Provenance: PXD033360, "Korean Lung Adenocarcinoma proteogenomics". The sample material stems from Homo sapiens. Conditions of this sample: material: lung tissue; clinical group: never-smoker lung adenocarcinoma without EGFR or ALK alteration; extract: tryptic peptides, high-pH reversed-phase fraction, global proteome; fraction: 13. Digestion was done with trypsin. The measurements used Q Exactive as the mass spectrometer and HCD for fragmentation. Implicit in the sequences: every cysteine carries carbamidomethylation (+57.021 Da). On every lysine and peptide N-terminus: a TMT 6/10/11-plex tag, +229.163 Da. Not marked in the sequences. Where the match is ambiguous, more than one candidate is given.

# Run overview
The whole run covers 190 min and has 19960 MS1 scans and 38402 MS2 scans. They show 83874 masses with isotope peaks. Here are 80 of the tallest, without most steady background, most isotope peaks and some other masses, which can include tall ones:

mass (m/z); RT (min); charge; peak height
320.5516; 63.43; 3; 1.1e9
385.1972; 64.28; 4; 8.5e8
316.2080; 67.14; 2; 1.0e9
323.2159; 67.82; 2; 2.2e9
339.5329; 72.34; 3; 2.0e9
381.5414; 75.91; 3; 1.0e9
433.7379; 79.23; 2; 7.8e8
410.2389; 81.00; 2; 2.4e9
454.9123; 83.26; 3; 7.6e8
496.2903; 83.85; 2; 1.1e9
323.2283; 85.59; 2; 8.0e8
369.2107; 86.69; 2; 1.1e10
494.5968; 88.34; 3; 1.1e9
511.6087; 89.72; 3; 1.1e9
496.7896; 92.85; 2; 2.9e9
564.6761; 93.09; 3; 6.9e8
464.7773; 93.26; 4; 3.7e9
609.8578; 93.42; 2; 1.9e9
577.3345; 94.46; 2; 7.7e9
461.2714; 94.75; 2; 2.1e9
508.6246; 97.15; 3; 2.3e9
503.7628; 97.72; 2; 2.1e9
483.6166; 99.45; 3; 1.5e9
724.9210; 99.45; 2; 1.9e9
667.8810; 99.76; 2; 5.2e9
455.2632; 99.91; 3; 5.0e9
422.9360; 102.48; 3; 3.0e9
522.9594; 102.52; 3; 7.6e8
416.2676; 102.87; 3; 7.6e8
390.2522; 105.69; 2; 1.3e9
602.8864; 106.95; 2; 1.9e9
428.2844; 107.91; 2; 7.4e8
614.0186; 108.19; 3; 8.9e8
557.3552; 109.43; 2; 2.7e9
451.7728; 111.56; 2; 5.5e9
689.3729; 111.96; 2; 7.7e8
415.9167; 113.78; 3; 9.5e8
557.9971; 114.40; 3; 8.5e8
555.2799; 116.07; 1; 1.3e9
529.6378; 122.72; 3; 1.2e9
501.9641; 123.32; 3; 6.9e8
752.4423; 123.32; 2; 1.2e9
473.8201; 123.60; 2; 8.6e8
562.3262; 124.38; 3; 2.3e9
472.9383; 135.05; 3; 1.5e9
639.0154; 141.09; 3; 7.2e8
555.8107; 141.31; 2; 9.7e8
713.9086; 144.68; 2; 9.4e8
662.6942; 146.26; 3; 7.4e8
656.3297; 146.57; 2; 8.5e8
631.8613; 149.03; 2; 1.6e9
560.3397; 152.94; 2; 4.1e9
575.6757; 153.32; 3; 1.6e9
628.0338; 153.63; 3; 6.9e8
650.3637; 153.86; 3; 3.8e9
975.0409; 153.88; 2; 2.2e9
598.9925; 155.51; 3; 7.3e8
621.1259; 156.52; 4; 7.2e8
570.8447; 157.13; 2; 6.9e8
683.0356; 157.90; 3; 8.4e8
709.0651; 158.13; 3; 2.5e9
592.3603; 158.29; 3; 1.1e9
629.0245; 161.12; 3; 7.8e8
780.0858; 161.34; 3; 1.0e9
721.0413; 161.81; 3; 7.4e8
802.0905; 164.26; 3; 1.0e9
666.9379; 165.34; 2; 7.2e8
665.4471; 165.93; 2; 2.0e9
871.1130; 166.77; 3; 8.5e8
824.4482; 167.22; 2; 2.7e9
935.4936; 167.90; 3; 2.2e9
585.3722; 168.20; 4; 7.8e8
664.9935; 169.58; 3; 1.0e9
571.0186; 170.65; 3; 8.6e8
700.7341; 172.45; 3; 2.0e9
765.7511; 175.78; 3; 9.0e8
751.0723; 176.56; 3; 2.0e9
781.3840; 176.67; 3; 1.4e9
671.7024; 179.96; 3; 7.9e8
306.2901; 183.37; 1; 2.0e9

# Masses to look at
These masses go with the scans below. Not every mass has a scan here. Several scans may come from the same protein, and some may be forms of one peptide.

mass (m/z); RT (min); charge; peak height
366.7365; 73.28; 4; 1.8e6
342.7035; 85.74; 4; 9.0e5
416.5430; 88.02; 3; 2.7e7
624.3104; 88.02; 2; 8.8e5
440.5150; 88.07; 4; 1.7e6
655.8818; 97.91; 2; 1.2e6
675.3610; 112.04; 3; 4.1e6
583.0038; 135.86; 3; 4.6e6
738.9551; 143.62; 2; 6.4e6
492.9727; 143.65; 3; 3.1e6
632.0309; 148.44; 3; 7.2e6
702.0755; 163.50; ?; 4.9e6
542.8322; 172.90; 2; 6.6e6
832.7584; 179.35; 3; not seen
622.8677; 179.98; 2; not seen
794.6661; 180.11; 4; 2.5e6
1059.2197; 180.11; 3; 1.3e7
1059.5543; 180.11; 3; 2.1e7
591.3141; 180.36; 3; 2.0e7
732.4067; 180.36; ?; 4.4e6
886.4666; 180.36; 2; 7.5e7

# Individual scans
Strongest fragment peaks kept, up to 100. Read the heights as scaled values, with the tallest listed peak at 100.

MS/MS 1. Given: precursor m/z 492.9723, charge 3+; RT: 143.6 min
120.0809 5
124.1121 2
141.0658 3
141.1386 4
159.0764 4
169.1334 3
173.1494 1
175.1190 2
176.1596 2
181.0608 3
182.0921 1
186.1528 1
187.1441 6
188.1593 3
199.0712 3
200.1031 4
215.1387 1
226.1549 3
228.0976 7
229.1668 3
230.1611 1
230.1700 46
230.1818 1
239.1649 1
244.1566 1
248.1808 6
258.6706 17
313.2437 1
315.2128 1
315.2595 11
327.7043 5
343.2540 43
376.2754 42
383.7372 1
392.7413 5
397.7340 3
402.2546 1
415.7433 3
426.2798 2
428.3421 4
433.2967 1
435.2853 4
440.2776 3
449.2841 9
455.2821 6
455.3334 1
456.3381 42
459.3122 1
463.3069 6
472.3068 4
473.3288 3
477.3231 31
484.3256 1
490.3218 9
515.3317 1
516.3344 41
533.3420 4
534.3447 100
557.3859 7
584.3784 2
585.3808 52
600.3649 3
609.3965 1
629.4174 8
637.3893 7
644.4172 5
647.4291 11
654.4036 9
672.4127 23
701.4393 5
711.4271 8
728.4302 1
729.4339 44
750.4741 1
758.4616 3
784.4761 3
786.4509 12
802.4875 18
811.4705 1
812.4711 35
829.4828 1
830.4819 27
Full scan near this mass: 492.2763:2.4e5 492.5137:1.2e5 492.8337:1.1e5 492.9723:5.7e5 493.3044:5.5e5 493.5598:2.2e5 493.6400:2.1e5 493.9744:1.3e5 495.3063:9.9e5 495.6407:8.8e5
Assignments: 376.28 (y1 +K) | 477.32 (y2 +T) | 239.16 (y2²⁺) | 534.34 (y3 +G) | 647.43 (y4 +L) | 343.25 (b1 +L) | 456.34 (b2 +L) | 585.38 (b3 +E) | 672.41 (b4 +S) | 729.43 (b5 +G) | 830.48 (b6 +T) | 459.31 (y2-H2O) | 230.16 (y2-H2O²⁺) | 516.33 (y3-H2O) | 258.67 (y3-H2O²⁺) | 629.42 (y4-H2O) | 315.21 (y4-H2O²⁺) | 654.40 (b4-H2O) | 711.43 (b5-H2O) | 812.47 (b6-H2O) | 315.26 (a1) | 428.34 (a2) | 557.39 (a3) | 644.42 (a4) | 701.44 (a5) | 802.49 (a6) | 141.07 (GT-H2O internal) | 159.08 (GT internal) | 187.14 (TL-CO internal) | 215.14 (TL internal) | 230.17 (cleaved tag)
First choice: LLESGTLGTK
Posterior probability: 0.99
Source protein: Ubiquitin-like modifier-activating enzyme 1 (UBA1, P22314)

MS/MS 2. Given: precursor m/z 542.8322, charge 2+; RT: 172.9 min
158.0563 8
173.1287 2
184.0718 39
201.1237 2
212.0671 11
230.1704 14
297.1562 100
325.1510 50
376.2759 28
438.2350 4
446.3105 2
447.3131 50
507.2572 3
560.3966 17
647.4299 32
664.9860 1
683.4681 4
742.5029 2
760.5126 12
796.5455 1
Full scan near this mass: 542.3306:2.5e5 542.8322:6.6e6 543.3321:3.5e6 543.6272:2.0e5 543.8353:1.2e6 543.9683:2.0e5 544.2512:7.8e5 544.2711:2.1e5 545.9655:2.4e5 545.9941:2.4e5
Assignments: none made
First choice: no reliable match

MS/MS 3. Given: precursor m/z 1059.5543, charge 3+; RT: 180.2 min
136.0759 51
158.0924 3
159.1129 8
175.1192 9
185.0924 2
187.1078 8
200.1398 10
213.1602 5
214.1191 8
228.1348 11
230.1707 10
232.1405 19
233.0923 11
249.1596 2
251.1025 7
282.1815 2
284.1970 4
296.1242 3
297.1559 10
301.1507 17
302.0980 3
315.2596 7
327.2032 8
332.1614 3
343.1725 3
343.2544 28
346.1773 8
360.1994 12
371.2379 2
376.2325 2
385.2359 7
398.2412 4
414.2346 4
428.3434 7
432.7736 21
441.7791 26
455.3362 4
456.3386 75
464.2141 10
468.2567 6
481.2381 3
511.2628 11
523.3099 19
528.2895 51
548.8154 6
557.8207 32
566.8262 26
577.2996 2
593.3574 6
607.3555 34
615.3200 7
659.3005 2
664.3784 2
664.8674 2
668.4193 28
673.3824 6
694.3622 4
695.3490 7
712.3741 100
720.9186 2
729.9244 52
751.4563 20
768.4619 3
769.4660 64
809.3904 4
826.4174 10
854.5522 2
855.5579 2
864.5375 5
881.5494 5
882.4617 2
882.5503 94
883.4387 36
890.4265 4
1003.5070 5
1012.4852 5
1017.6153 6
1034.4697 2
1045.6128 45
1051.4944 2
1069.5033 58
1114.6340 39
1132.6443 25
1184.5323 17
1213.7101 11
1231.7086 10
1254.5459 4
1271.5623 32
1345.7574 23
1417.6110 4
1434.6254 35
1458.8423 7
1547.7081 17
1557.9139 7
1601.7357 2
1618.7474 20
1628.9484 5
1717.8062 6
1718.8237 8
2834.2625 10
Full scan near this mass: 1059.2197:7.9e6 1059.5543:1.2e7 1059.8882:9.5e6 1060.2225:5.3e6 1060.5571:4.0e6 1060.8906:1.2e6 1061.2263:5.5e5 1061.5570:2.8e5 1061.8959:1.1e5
Assignments: 175.12 (y1 +R) | 232.14 (y2 +G) | 360.20 (y3 +Q) | 528.29 (y5 +PA) | 615.32 (y6 +S) | 712.37 (y7 +P) | 826.42 (y8 +N) | 883.44 (y9 +G) | 1012.49 (y10 +E) | 1069.50 (y11 +G) | 1184.53 (y12 +D) | 1271.56 (y13 +S) | 1434.63 (y14 +Y) | 1547.71 (y15 +L) | 1618.75 (y16 +A) | 1717.81 (y17 +V) | 343.25 (b1 +L) | 456.34 (b2 +I) | 668.42 (b4 +PD) | 769.47 (b5 +T) | 882.55 (b6 +L) | 1045.61 (b7 +Y) | 1132.64 (b8 +S) | 1231.71 (b9 +V) | 1345.76 (b10 +N) | 1458.84 (b11 +L) | 1557.91 (b12 +V) | 1628.95 (b13 +A) | 158.09 (y1-NH3) | 343.17 (y3-NH3) | 511.26 (y5-NH3) | 694.36 (y7-H2O) | 695.35 (y7-NH3) | 809.39 (y8-NH3) | 1051.49 (y11-H2O) | 1254.55 (y13-NH3) | 1417.61 (y14-NH3) | 751.46 (b5-H2O) | 864.54 (b6-H2O) | 1114.63 (b8-H2O) | 1213.71 (b9-H2O) | 315.26 (a1) | 428.34 (a2) | 854.55 (a6) | 1017.62 (a7) | 159.11 (SV-CO internal) | 185.09 (PS internal) | 187.11 (SV internal) | 200.14 (NL-CO internal) | 213.16 (LV internal) | 214.12 (VN internal) | 228.13 (NL internal) | 233.09 (YS-H2O internal) | 251.10 (YS internal) | 284.20 (LVA internal) | 297.16 (PAQ internal) | 301.15 (SVN internal) | 302.10 (DGE internal) | 327.20 (VNL internal) | 398.24 (NLVA internal) | 414.23 (SVNL internal) | 464.21 (YSVN internal) | 481.24 (PSPAQ internal) | 136.08 (Y immonium) | 230.17 (cleaved tag) | 855.56 (a6 isotope) | 1718.82 (y17 isotope)
First choice: LIPDTLYSVNLVALYSDGEGNPSPAQGR isolated at M+1
Posterior probability: 0.99
Source protein: Collagen alpha-1(XII) chain (COL12A1, Q99715)

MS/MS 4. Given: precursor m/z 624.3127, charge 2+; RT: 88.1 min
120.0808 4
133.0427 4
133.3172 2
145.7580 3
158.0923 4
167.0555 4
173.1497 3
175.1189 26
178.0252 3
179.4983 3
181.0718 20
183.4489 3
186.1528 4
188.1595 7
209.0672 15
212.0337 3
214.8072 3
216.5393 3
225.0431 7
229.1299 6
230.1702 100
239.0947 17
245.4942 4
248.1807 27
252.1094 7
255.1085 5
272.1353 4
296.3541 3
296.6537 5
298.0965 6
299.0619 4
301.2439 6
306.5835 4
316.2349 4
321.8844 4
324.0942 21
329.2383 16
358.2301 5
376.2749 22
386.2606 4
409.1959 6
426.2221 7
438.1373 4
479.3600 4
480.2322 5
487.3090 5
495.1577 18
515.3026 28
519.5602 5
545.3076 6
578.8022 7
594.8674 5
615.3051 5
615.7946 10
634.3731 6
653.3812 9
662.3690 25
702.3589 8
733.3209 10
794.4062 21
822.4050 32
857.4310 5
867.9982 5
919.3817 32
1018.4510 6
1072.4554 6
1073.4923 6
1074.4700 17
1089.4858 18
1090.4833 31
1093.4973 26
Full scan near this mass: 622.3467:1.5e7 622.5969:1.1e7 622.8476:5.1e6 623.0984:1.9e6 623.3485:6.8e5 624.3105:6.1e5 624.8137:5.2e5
Assignments: 175.12 (y1 +R) | 426.22 (y3 +HN) | 733.32 (y5 +FC) | 919.38 (y7 +GE) | 329.24 (b1 +V) | 386.26 (b2 +G) | 515.30 (b3 +E) | 662.37 (b4 +F) | 822.41 (b5 +C) | 480.23 (b6²⁺ +H) | 1073.49 (b7 +N) | 158.09 (y1-NH3) | 272.14 (y2-NH3) | 409.20 (y3-NH3) | 301.24 (a1) | 487.31 (a3) | 634.37 (a4) | 794.41 (a5) | 615.31 (precursor-H2O²⁺) | 615.79 (precursor-NH3²⁺) | 120.08 (F immonium) | 133.04 (C(cam) immonium) | 230.17 (cleaved tag)
First choice: VGEFCHNR
Posterior probability: 0.99
Source protein: Ubiquitin-like modifier-activating enzyme 1 (UBA1, P22314)

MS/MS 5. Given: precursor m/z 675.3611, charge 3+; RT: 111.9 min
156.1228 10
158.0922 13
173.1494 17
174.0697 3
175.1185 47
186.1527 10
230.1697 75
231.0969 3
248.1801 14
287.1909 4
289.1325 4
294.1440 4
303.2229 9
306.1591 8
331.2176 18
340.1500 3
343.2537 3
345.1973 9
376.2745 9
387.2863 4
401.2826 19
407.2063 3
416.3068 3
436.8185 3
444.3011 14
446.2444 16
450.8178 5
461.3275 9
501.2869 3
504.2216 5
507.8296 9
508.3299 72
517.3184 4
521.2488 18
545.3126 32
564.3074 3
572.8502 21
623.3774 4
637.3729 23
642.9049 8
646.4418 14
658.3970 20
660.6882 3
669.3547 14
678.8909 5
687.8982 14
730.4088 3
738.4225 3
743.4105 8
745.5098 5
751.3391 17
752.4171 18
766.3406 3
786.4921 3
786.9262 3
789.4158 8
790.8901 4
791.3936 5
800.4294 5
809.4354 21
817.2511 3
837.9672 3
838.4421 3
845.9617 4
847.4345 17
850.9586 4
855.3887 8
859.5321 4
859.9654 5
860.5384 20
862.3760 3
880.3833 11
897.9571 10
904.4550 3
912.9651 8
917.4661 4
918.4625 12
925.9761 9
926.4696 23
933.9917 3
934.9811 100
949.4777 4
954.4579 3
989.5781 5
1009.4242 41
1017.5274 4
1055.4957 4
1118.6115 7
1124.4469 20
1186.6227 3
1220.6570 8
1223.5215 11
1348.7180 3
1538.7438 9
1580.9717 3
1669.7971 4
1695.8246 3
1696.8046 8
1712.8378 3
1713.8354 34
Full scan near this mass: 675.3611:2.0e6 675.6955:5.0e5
Assignments: 175.12 (y1 +R) | 306.16 (y2 +M) | 407.21 (y3 +T) | 521.25 (y4 +N) | 751.34 (y6 +TE) | 880.38 (y7 +E) | 1009.42 (y8 +E) | 1124.45 (y9 +D) | 1223.52 (y10 +V) | 790.89 (y11²⁺ +K) | 847.43 (y12²⁺ +L) | 331.22 (b1 +T) | 444.30 (b2 +L) | 401.28 (b3²⁺ +K) | 450.82 (b4²⁺ +V) | 508.33 (b5²⁺ +D) | 572.85 (b6²⁺ +E) | 637.37 (b7²⁺ +E) | 687.90 (b8²⁺ +T) | 752.42 (b9²⁺ +E) | 809.44 (b10²⁺ +N) | 859.97 (b11²⁺ +T) | 158.09 (y1-NH3) | 289.13 (y2-NH3) | 504.22 (y4-NH3) | 862.38 (y7-H2O) | 678.89 (b8-H2O²⁺) | 743.41 (b9-H2O²⁺) | 800.43 (b10-H2O²⁺) | 850.96 (b11-H2O²⁺) | 303.22 (a1) | 416.31 (a2) | 669.35 (precursor-H2O³⁺) | 231.10 (ET internal) | 230.17 (cleaved tag) | 791.39 (y11²⁺ isotope)
First choice: TLKVDEETENTMR
Posterior probability: 0.99
Source protein: Collagen alpha-1(XII) chain (COL12A1, Q99715)

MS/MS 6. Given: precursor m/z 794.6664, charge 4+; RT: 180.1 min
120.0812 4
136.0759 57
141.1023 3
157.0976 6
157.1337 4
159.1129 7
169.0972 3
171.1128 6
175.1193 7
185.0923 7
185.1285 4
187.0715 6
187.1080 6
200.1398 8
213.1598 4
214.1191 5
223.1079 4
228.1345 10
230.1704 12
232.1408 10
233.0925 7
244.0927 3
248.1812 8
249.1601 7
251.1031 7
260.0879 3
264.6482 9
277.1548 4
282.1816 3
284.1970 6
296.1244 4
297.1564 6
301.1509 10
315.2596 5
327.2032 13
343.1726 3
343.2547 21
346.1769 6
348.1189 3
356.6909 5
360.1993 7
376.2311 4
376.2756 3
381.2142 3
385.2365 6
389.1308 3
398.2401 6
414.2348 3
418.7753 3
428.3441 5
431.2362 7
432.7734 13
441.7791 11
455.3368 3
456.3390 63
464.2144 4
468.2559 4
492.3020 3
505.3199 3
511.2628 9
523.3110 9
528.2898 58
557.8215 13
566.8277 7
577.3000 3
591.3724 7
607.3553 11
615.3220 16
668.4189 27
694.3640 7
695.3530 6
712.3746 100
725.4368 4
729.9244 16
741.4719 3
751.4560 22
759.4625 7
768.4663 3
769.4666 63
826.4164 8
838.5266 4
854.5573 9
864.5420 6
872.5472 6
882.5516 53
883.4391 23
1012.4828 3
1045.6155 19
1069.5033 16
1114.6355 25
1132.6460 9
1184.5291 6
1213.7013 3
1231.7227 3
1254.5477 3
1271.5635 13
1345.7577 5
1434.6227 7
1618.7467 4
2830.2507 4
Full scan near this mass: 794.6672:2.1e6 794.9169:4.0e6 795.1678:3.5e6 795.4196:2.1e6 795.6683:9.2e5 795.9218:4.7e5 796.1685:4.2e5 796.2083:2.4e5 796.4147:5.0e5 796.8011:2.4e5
Assignments: 175.12 (y1 +R) | 232.14 (y2 +G) | 360.20 (y3 +Q) | 431.24 (y4 +A) | 528.29 (y5 +P) | 264.65 (y5²⁺) | 615.32 (y6 +S) | 712.37 (y7 +P) | 356.69 (y7²⁺) | 826.42 (y8 +N) | 883.44 (y9 +G) | 1012.48 (y10 +E) | 1069.50 (y11 +G) | 1184.53 (y12 +D) | 1271.56 (y13 +S) | 1434.62 (y14 +Y) | 1618.75 (y16 +AL) | 343.25 (b1 +L) | 456.34 (b2 +I) | 668.42 (b4 +PD) | 769.47 (b5 +T) | 882.55 (b6 +L) | 1045.62 (b7 +Y) | 1132.65 (b8 +S) | 1231.72 (b9 +V) | 1345.76 (b10 +N) | 343.17 (y3-NH3) | 511.26 (y5-NH3) | 694.36 (y7-H2O) | 695.35 (y7-NH3) | 751.46 (b5-H2O) | 864.54 (b6-H2O) | 1114.64 (b8-H2O) | 1213.70 (b9-H2O) | 315.26 (a1) | 428.34 (a2) | 741.47 (a5) | 854.56 (a6) | 141.10 (PA-CO internal) | 157.10 (PS-CO internal) | 157.13 (AL-CO internal) | 159.11 (SV-CO internal) | 169.10 (PA internal) | 171.11 (VA internal) | 185.09 (PS internal) | 185.13 (AL internal) | 187.07 (GE internal) | 187.11 (SV internal) | 200.14 (NL-CO internal) | 213.16 (LV internal) | 214.12 (VN internal) | 223.11 (YS-CO internal) | 228.13 (NL internal) | 233.09 (YS-H2O internal) | 244.09 (GEG internal) | 249.16 (LY-CO internal) | 251.10 (YS internal) | 260.09 (SDG internal) | 277.15 (LY internal) | 284.20 (LVA internal) | 297.16 (PAQ internal) | 301.15 (SVN internal) | 327.20 (VNL internal) | 389.13 (SDGE internal) | 398.24 (NLVA internal) | 414.23 (SVNL internal) | 464.21 (YSVN internal) | 136.08 (Y immonium) | 230.17 (cleaved tag)
First choice: LIPDTLYSVNLVALYSDGEGNPSPAQGR
Posterior probability: 0.99
Source protein: Collagen alpha-1(XII) chain (COL12A1, Q99715)

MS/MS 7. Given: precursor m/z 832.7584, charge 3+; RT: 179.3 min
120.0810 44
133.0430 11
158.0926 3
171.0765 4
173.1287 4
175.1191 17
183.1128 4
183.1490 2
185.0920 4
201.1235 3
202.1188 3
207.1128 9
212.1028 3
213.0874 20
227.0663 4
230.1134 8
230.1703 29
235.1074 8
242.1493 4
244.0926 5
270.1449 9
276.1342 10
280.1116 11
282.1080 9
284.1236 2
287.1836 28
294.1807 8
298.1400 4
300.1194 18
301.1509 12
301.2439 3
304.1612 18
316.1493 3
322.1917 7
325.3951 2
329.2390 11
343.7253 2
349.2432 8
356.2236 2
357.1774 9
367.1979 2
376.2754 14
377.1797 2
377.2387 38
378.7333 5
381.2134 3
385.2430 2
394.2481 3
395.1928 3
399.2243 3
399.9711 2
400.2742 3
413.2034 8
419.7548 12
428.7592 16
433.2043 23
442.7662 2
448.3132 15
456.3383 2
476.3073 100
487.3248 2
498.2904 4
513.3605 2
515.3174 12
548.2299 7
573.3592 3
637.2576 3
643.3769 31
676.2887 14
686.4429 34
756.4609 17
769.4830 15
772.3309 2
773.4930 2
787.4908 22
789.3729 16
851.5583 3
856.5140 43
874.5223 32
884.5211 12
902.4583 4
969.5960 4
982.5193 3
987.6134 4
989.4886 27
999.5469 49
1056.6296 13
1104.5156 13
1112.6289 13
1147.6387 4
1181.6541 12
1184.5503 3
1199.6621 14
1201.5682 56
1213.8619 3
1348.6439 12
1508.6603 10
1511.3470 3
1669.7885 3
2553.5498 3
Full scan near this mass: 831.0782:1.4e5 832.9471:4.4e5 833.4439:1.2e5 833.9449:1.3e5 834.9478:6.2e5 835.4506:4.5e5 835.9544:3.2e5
Assignments: 175.12 (y1 +R) | 304.16 (y2 +E) | 433.20 (y3 +E) | 548.23 (y4 +D) | 676.29 (y5 +Q) | 789.37 (y6 +L) | 395.19 (y6²⁺) | 902.46 (y7 +L) | 989.49 (y8 +S) | 1104.52 (y9 +D) | 1201.57 (y10 +P) | 1348.64 (y11 +F) | 1508.66 (y12 +C) | 377.24 (b1 +F) | 476.31 (b2 +V) | 573.36 (b3 +P) | 686.44 (b4 +L) | 787.49 (b5 +T) | 874.52 (b6 +S) | 987.61 (b7 +I) | 1147.64 (b8 +C) | 158.09 (y1-NH3) | 1184.55 (y10-NH3) | 769.48 (b5-H2O) | 856.51 (b6-H2O) | 969.60 (b7-H2O) | 349.24 (a1) | 448.31 (a2) | 173.13 (SI-CO internal) | 183.11 (SI-H2O internal) | 185.09 (PD-CO internal) | 201.12 (SI internal) | 213.09 (PD internal) | 242.15 (LQ internal) | 244.09 (QD internal) | 282.11 (PDS-H2O internal) | 298.14 (DSL-H2O internal) | 300.12 (PDS internal) | 316.15 (DSL internal) | 357.18 (LQD internal) | 399.22 (PLTS internal) | 413.20 (PDSL internal) | 120.08 (F immonium) | 133.04 (C(cam) immonium) | 230.17 (cleaved tag)
First choice: FVPLTSICFPDSLLQDEER isolated at M+1
Posterior probability: 0.99
Source protein: Proline-rich protein 12 (PRR12, Q9ULL5)

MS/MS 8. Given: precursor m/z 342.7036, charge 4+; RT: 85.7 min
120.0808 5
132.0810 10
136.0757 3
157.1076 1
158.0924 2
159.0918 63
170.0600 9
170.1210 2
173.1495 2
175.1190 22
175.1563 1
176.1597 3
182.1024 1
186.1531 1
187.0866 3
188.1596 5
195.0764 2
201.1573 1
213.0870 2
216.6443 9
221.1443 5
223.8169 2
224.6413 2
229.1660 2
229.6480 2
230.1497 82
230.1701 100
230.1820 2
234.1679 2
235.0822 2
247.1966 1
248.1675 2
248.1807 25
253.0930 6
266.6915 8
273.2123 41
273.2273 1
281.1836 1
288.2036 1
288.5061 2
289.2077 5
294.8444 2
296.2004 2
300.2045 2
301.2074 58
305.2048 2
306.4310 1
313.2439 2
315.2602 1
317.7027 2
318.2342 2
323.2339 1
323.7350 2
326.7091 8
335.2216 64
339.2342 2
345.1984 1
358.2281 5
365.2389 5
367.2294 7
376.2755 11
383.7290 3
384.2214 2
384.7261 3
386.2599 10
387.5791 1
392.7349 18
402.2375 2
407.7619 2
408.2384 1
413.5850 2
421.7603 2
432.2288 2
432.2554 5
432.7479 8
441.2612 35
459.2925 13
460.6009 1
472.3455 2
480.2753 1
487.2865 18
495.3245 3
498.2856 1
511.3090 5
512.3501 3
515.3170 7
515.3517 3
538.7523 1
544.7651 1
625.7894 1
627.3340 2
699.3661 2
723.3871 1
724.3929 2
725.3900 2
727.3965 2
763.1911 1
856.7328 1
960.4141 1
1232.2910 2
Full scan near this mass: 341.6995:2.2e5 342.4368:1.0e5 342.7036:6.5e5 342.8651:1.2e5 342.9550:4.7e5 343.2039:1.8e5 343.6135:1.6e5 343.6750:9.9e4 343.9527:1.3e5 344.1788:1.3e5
Assignments: 175.12 (y1 +R) | 266.69 (y2²⁺ +K) | 335.22 (y3²⁺ +H) | 223.82 (y3³⁺) | 392.73 (y4²⁺ +D) | 441.26 (y5²⁺ +P) | 301.21 (b1 +A) | 487.29 (b2 +W) | 699.37 (b4 +PD) | 157.11 (y1-H2O) | 158.09 (y1-NH3) | 515.35 (y2-NH3) | 326.71 (y3-NH3²⁺) | 383.73 (y4-H2O²⁺) | 384.22 (y4-NH3²⁺) | 432.26 (y5-H2O²⁺) | 432.75 (y5-NH3²⁺) | 273.21 (a1) | 459.29 (a2) | 213.09 (PD internal) | 253.09 (DH internal) | 495.32 (HK internal) | 159.09 (W immonium) | 230.17 (cleaved tag)
First choice: AWPDHKR
Posterior probability: 0.95
Source protein: Histone-lysine N-methyltransferase SMYD3 (SMYD3, Q9H7B4)

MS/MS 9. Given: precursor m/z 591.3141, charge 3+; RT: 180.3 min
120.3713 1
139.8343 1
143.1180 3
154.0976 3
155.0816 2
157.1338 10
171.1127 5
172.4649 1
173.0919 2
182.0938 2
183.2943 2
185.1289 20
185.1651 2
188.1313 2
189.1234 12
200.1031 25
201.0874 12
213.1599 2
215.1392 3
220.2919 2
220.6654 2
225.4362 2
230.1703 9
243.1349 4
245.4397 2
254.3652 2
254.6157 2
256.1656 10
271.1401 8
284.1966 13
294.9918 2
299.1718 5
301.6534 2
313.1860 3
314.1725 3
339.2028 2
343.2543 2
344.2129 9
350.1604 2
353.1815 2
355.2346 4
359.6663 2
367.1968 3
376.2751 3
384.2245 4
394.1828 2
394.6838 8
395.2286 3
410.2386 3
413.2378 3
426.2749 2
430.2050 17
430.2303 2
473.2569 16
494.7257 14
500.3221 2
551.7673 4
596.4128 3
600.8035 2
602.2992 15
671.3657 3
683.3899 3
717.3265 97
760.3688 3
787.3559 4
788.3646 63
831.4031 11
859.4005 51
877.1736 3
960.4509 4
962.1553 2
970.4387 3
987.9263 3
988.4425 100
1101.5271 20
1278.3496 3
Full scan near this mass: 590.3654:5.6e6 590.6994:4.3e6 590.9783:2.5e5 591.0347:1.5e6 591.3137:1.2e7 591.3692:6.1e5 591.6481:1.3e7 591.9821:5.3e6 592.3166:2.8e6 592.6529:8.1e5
Assignments: 189.12 (y2 +AV) | 344.21 (b1 +N) | 473.26 (b2 +E) | 602.30 (b3 +E) | 717.33 (b4 +D) | 788.36 (b5 +A) | 859.40 (b6 +A) | 988.44 (b7 +E) | 1101.53 (b8 +L) | 171.11 (y2-H2O) | 299.17 (y3-H2O) | 970.44 (b7-H2O) | 760.37 (a5) | 831.40 (a6) | 960.45 (a7) | 157.13 (AL-CO internal) | 173.09 (AE-CO internal) | 185.13 (AL internal) | 185.17 (LV-CO internal) | 200.10 (AQ internal) | 201.09 (AE internal) | 213.16 (LV internal) | 215.14 (EL-CO internal) | 243.13 (EL internal) | 256.17 (ALA internal) | 271.14 (AQA internal) | 284.20 (LVA internal) | 313.19 (LAQ internal) | 314.17 (AEL internal) | 355.23 (VALA internal) | 384.22 (ALAQ internal) | 413.24 (AELV internal) | 230.17 (cleaved tag)
First choice: NEEDAAELVALAQAV
Posterior probability: 0.99
Source protein: Ubiquitin-like modifier-activating enzyme 1 (UBA1, P22314)

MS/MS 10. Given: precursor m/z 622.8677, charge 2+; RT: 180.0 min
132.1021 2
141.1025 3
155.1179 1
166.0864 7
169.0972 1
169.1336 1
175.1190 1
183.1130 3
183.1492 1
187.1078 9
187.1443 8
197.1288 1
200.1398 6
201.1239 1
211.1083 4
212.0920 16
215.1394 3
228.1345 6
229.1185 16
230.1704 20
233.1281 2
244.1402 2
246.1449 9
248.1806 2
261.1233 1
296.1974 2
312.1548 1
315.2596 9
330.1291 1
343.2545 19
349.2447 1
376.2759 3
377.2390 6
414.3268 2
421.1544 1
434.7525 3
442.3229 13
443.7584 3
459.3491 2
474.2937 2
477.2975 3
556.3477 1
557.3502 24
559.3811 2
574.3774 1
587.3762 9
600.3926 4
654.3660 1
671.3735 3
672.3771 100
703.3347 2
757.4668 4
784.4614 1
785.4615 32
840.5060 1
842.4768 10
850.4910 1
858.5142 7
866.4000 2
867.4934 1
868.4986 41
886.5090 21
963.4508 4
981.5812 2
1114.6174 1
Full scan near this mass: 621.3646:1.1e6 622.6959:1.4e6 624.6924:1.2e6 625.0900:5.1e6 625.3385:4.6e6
Assignments: 132.10 (y1 +L) | 246.14 (y2 +N) | 343.25 (b1 +I) | 442.32 (b2 +V) | 557.35 (b3 +D) | 672.38 (b4 +D) | 785.46 (b5 +L) | 886.51 (b6 +T) | 228.13 (y2-H2O) | 229.12 (y2-NH3) | 654.37 (b4-H2O) | 868.50 (b6-H2O) | 981.58 (b7-H2O) | 315.26 (a1) | 414.33 (a2) | 757.47 (a5) | 858.51 (a6) | 187.14 (LT-CO internal) | 197.13 (LT-H2O internal) | 215.14 (LT internal) | 330.13 (VDD internal) | 230.17 (cleaved tag)
First choice: IVDDLTINL
Posterior probability: 0.99
Source protein: Collagen alpha-1(XII) chain (COL12A1, Q99715)

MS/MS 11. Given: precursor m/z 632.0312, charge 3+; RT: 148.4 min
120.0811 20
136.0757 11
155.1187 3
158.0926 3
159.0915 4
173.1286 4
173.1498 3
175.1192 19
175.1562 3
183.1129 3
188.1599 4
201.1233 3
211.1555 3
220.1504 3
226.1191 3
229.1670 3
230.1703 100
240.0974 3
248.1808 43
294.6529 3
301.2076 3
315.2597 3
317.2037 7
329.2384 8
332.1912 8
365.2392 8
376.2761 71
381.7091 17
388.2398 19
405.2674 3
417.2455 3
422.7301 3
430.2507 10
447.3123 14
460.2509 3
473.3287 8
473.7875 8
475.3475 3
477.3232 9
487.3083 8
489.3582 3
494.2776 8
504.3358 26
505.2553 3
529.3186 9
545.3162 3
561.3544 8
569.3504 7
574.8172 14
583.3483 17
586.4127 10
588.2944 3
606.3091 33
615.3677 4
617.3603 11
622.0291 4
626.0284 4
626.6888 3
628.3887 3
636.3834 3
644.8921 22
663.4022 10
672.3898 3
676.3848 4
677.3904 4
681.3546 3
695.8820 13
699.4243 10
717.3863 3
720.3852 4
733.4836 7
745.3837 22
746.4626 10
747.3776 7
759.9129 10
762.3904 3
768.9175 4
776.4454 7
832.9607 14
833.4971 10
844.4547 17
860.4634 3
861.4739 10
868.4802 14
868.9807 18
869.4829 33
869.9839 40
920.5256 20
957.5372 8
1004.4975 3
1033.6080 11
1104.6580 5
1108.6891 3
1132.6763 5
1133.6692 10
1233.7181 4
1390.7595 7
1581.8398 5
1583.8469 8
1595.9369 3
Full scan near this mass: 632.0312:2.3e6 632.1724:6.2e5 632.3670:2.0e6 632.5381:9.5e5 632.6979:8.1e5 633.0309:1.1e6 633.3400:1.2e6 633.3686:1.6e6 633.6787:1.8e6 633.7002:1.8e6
Assignments: 376.28 (y1 +K) | 504.34 (y2 +Q) | 746.46 (y4 +IE) | 833.50 (y5 +S) | 417.25 (y5²⁺) | 920.53 (y6 +S) | 1033.61 (y7 +I) | 1132.68 (y8 +V) | 644.89 (y9²⁺ +R) | 317.20 (b1 +S) | 388.24 (b2 +A) | 606.31 (b3 +W[Dioxidation]) | 381.71 (b4²⁺ +R) | 861.47 (b5 +V) | 574.82 (b8²⁺ +ISS) | 1390.76 (b10 +IE) | 695.88 (b10²⁺) | 759.91 (b11²⁺ +Q) | 487.31 (y2-NH3) | 615.37 (y3-H2O) | 636.38 (y9-NH3²⁺) | 588.29 (b3-H2O) | 745.38 (b4-NH3) | 844.45 (b5-NH3) | 422.73 (b5-NH3²⁺) | 957.54 (b6-NH3) | 626.03 (precursor-H2O³⁺) | 159.09 (W immonium) | 230.17 (cleaved tag)
First choice: SAW[Dioxidation]RVISSIEQK
Posterior probability: 0.90
Source protein: 14-3-3 protein theta (YWHAQ, P27348)

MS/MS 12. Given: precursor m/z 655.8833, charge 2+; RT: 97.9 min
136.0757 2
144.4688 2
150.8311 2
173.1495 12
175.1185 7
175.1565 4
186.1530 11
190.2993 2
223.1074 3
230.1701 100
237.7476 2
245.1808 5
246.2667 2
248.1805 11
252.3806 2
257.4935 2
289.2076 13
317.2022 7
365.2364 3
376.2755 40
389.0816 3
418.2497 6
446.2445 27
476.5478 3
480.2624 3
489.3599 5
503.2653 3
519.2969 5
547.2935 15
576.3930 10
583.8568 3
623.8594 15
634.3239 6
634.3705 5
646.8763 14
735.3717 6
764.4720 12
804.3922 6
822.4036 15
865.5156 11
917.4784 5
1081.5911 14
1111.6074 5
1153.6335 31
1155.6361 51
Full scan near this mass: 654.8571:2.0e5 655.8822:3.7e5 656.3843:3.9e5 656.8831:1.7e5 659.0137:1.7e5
Assignments: 376.28 (y1 +K) | 489.36 (y2 +L) | 576.39 (y3 +S) | 764.47 (y5 +ST) | 865.52 (y6 +T) | 317.20 (b1 +S) | 446.24 (b2 +E) | 547.29 (b3 +T) | 634.32 (b4 +S) | 735.37 (b5 +T) | 822.40 (b6 +S) | 804.39 (b6-H2O) | 917.48 (b7-H2O) | 289.21 (a1) | 418.25 (a2) | 519.30 (a3) | 646.88 (precursor-H2O²⁺) | 230.17 (cleaved tag)
First choice: SETSTSLK
Posterior probability: 0.99
Source protein: Collagen alpha-1(XII) chain (COL12A1, Q99715)

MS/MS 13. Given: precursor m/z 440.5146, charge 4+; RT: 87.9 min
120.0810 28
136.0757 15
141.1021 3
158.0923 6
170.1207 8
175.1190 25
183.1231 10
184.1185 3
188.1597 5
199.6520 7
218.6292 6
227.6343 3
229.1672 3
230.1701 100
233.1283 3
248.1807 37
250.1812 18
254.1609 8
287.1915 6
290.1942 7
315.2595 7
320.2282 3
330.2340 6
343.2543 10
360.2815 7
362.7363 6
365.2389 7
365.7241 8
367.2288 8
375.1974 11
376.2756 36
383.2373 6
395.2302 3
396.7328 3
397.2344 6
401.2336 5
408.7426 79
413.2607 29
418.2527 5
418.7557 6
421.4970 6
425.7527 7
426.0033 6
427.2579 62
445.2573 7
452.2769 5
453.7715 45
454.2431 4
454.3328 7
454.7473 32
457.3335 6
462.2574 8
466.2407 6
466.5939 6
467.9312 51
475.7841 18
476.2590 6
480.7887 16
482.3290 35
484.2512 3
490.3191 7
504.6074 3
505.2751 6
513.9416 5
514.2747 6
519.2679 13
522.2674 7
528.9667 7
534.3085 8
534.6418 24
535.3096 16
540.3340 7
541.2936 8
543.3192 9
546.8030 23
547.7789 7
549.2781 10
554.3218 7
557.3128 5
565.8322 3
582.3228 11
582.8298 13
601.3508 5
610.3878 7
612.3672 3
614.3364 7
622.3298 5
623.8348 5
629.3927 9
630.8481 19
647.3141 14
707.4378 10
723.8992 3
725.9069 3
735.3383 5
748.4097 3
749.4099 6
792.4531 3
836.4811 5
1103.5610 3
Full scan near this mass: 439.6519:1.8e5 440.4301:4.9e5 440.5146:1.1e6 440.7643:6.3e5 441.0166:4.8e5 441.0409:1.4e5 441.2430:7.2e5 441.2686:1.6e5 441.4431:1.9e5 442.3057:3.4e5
Assignments: 376.28 (y1 +K) | 453.77 (y5²⁺) | 546.80 (y7²⁺ +GE) | 582.32 (y8²⁺ +A) | 630.85 (y9²⁺ +P) | 343.25 (b1 +L) | 250.18 (b2²⁺ +R) | 362.74 (b5²⁺ +PAG) | 427.26 (b6²⁺ +E) | 475.78 (b7²⁺ +P) | 557.31 (b8²⁺ +Y) | 614.34 (b9²⁺ +N) | 629.39 (y3-NH3) | 792.45 (y4-NH3) | 396.73 (y4-NH3²⁺) | 445.26 (y5-NH3²⁺) | 622.33 (y9-NH3²⁺) | 482.33 (b2-NH3) | 290.19 (b3-NH3²⁺) | 707.44 (b5-NH3) | 836.48 (b6-NH3) | 418.25 (b6-H2O²⁺) | 315.26 (a1) | 136.08 (Y immonium) | 230.17 (cleaved tag) | 582.83 (y8²⁺ isotope)
First choice: LRPAGEPYNRK
Posterior probability: 0.99
Source protein: Proline-rich protein 12 (PRR12, Q9ULL5)

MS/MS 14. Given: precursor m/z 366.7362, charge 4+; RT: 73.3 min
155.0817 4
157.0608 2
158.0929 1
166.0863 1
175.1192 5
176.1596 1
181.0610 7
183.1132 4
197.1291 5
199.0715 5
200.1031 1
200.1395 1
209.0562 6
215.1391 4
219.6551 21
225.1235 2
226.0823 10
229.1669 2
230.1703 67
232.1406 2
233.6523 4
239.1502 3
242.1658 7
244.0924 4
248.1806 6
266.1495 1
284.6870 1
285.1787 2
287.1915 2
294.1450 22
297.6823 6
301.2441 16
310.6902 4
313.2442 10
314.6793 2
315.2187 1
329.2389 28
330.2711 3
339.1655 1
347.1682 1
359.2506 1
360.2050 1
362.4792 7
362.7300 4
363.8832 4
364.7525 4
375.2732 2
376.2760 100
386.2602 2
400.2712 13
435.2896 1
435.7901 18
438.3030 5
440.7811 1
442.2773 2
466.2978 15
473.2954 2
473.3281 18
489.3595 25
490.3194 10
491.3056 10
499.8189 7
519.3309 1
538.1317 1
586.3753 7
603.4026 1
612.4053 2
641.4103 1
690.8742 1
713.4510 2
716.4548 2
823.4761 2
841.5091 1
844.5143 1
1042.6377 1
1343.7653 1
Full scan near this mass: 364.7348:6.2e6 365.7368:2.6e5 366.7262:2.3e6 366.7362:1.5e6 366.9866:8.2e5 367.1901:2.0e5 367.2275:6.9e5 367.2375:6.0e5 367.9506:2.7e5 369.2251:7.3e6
Assignments: 376.28 (y1 +K) | 473.33 (y2 +P) | 315.22 (y3²⁺ +R) | 364.75 (y4²⁺ +V) | 400.27 (y5²⁺ +A) | 435.79 (y6²⁺ +A) | 499.82 (y7²⁺ +Q) | 329.24 (b1 +V) | 466.30 (b2 +H) | 233.65 (b2²⁺) | 297.68 (b3²⁺ +Q) | 359.25 (y1-NH3) | 612.41 (y3-NH3) | 491.31 (y7-NH3²⁺) | 360.21 (b5-NH3²⁺) | 301.24 (a1) | 438.30 (a2) | 362.48 (precursor-NH3⁴⁺) | 200.10 (QA internal) | 230.17 (cleaved tag) | 362.73 (precursor-NH3⁴⁺ isotope)
First choice: VHQAAVRPK
Posterior probability: 0.99
Source protein: Ribosome biogenesis protein SLX9 homolog (SLX9, Q9NSI2)

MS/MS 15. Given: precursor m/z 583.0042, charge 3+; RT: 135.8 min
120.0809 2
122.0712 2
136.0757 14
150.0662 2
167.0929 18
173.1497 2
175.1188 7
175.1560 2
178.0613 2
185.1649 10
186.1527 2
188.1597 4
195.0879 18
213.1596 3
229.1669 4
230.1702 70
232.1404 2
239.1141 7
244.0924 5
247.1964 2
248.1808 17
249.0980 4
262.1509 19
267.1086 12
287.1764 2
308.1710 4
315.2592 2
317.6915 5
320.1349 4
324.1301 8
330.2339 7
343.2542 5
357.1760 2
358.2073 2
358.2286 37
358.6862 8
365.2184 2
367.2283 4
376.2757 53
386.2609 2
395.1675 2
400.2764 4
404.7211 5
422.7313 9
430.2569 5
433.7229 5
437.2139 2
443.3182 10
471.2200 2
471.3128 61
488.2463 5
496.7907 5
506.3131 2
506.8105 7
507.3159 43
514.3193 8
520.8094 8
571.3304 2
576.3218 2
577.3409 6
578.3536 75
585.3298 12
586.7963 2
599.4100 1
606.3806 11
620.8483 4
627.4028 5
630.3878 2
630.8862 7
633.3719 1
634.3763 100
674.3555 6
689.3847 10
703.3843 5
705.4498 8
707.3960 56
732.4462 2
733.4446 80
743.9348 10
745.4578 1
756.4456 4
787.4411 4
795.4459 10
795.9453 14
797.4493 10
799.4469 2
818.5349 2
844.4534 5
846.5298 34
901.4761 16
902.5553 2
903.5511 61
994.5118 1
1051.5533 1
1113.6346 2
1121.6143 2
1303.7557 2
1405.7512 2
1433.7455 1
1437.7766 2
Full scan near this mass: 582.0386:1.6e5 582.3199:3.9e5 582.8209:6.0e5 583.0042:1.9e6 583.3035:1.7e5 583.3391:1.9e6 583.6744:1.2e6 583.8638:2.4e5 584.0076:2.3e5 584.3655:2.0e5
Assignments: 376.28 (y1 +K) | 507.32 (y2 +M) | 578.35 (y3 +A) | 707.40 (y4 +E) | 844.45 (y5 +H) | 422.73 (y5²⁺) | 901.48 (y6 +G) | 1113.63 (y8 +VL) | 358.23 (b1 +Q) | 471.31 (b2 +L) | 634.38 (b3 +Y) | 733.44 (b4 +V) | 846.53 (b5 +L) | 903.55 (b6 +G) | 520.81 (b7²⁺ +H) | 585.33 (b8²⁺ +E) | 620.85 (b9²⁺ +A) | 689.38 (y4-H2O) | 576.32 (b8-H2O²⁺) | 330.23 (a1) | 443.32 (a2) | 606.38 (a3) | 705.45 (a4) | 818.53 (a5) | 167.09 (GH-CO internal) | 185.16 (VL-CO internal) | 195.09 (GH internal) | 213.16 (VL internal) | 239.11 (HE-CO internal) | 249.10 (HE-H2O internal) | 267.11 (HE internal) | 308.17 (LGH internal) | 324.13 (GHE internal) | 395.17 (GHEA internal) | 437.21 (LGHE internal) | 136.08 (Y immonium) | 230.17 (cleaved tag)
First choice: QLYVLGHEAMK
Posterior probability: 0.99
Source protein: Ubiquitin-like modifier-activating enzyme 1 (UBA1, P22314)
Likely interfering peptide: LGNIEFKPESR [z=3] - 175.12 (y1) | 262.15 (y2) | 400.28 (b2) | 488.25 (y4) | 514.32 (b3) | 627.40 (b4) | 756.45 (b5) | 1121.61 (y7)

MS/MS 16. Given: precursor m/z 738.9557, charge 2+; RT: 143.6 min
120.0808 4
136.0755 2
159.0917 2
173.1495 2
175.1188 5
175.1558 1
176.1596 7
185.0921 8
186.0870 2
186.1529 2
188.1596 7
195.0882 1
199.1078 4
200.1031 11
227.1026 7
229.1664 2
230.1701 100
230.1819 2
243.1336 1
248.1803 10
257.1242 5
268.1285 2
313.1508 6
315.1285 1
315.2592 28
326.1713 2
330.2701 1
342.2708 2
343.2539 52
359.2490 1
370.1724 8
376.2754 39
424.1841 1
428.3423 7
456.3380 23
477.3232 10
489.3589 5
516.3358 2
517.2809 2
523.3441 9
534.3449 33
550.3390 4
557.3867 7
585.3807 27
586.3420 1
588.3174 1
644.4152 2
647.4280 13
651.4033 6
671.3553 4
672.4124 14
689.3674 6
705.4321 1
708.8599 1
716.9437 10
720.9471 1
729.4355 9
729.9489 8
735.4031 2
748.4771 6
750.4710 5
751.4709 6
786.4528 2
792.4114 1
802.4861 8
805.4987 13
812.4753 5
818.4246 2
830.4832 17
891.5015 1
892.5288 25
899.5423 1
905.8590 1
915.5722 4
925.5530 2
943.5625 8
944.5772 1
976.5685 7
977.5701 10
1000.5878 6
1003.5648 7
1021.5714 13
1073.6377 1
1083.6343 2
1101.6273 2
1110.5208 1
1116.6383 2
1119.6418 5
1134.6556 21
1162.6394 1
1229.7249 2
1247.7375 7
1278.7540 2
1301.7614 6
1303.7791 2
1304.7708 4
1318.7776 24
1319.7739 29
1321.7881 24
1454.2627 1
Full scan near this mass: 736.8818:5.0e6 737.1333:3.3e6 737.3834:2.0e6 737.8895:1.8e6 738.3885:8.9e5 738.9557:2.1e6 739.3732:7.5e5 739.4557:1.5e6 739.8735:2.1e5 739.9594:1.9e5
The same neutral mass as scan 1, in a different charge state and at about the same time. The peaks in common include scan 1's b3, b4, b5, b6, y1, y2, y3 and y4.
Assignments: 376.28 (y1 +K) | 477.32 (y2 +T) | 534.34 (y3 +G) | 647.43 (y4 +L) | 748.48 (y5 +T) | 805.50 (y6 +G) | 892.53 (y7 +S) | 1021.57 (y8 +E) | 1134.66 (y9 +L) | 343.25 (b1 +L) | 456.34 (b2 +L) | 585.38 (b3 +E) | 672.41 (b4 +S) | 729.44 (b5 +G) | 830.48 (b6 +T) | 943.56 (b7 +L) | 1000.59 (b8 +G) | 1101.63 (b9 +T) | 359.25 (y1-NH3) | 516.34 (y3-H2O) | 1003.56 (y8-H2O) | 1116.64 (y9-H2O) | 812.48 (b6-H2O) | 925.55 (b7-H2O) | 315.26 (a1) | 428.34 (a2) | 557.39 (a3) | 644.42 (a4) | 802.49 (a6) | 915.57 (a7) | 1073.64 (a9) | 729.95 (precursor-H2O²⁺) | 243.13 (LE internal) | 230.17 (cleaved tag)
First choice: LLESGTLGTK
Posterior probability: 0.99
Source protein: Ubiquitin-like modifier-activating enzyme 1 (UBA1, P22314)

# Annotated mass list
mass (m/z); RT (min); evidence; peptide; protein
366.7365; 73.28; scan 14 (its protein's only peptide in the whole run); VHQAAVRPK; SLX9 (rests on one peptide)
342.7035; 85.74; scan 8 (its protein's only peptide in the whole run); AWPDHKR; SMYD3 (rests on one peptide)
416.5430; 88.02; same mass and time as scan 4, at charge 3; VGEFCHNR; UBA1
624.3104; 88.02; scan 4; VGEFCHNR; UBA1
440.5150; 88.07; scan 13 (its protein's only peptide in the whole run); LRPAGEPYNRK; PRR12 (rests on one peptide)
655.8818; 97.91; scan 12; SETSTSLK; COL12A1
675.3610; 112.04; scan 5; TLKVDEETENTMR; COL12A1
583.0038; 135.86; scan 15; QLYVLGHEAMK; UBA1
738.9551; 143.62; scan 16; LLESGTLGTK; UBA1
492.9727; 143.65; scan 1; LLESGTLGTK; UBA1
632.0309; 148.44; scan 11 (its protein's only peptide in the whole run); SAW[Dioxidation]RVISSIEQK; YWHAQ (rests on one peptide)
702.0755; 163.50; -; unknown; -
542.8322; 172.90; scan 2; unknown; -
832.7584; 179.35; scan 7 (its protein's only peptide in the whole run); FVPLTSICFPDSLLQDEER isolated at M+1; PRR12 (rests on one peptide)
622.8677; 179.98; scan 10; IVDDLTINL; COL12A1
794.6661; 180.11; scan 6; LIPDTLYSVNLVALYSDGEGNPSPAQGR; COL12A1
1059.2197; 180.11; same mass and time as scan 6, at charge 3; LIPDTLYSVNLVALYSDGEGNPSPAQGR; COL12A1
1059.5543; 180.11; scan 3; LIPDTLYSVNLVALYSDGEGNPSPAQGR isolated at M+1; COL12A1
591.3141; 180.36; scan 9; NEEDAAELVALAQAV; UBA1
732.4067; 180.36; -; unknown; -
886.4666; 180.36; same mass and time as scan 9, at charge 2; NEEDAAELVALAQAV; UBA1

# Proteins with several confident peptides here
- Scans 1, 4, 9, 15 and 16: 4 peptides of Ubiquitin-like modifier-activating enzyme 1 (UBA1, P22314). These scans cover residues 58-68, 175-182, 351-365 and 595-604 of its 1058 residues.
- Scans 3, 5, 6, 10 and 12: 4 peptides of Collagen alpha-1(XII) chain (COL12A1, Q99715). These scans cover residues 1001-1013, 1367-1375, 1615-1622 and 1994-2021 of its 3063 residues.
- Scans 7 and 13: 2 peptides of Proline-rich protein 12 (PRR12, Q9ULL5). These scans cover residues 926-944 and 1933-1943 of its 2036 residues.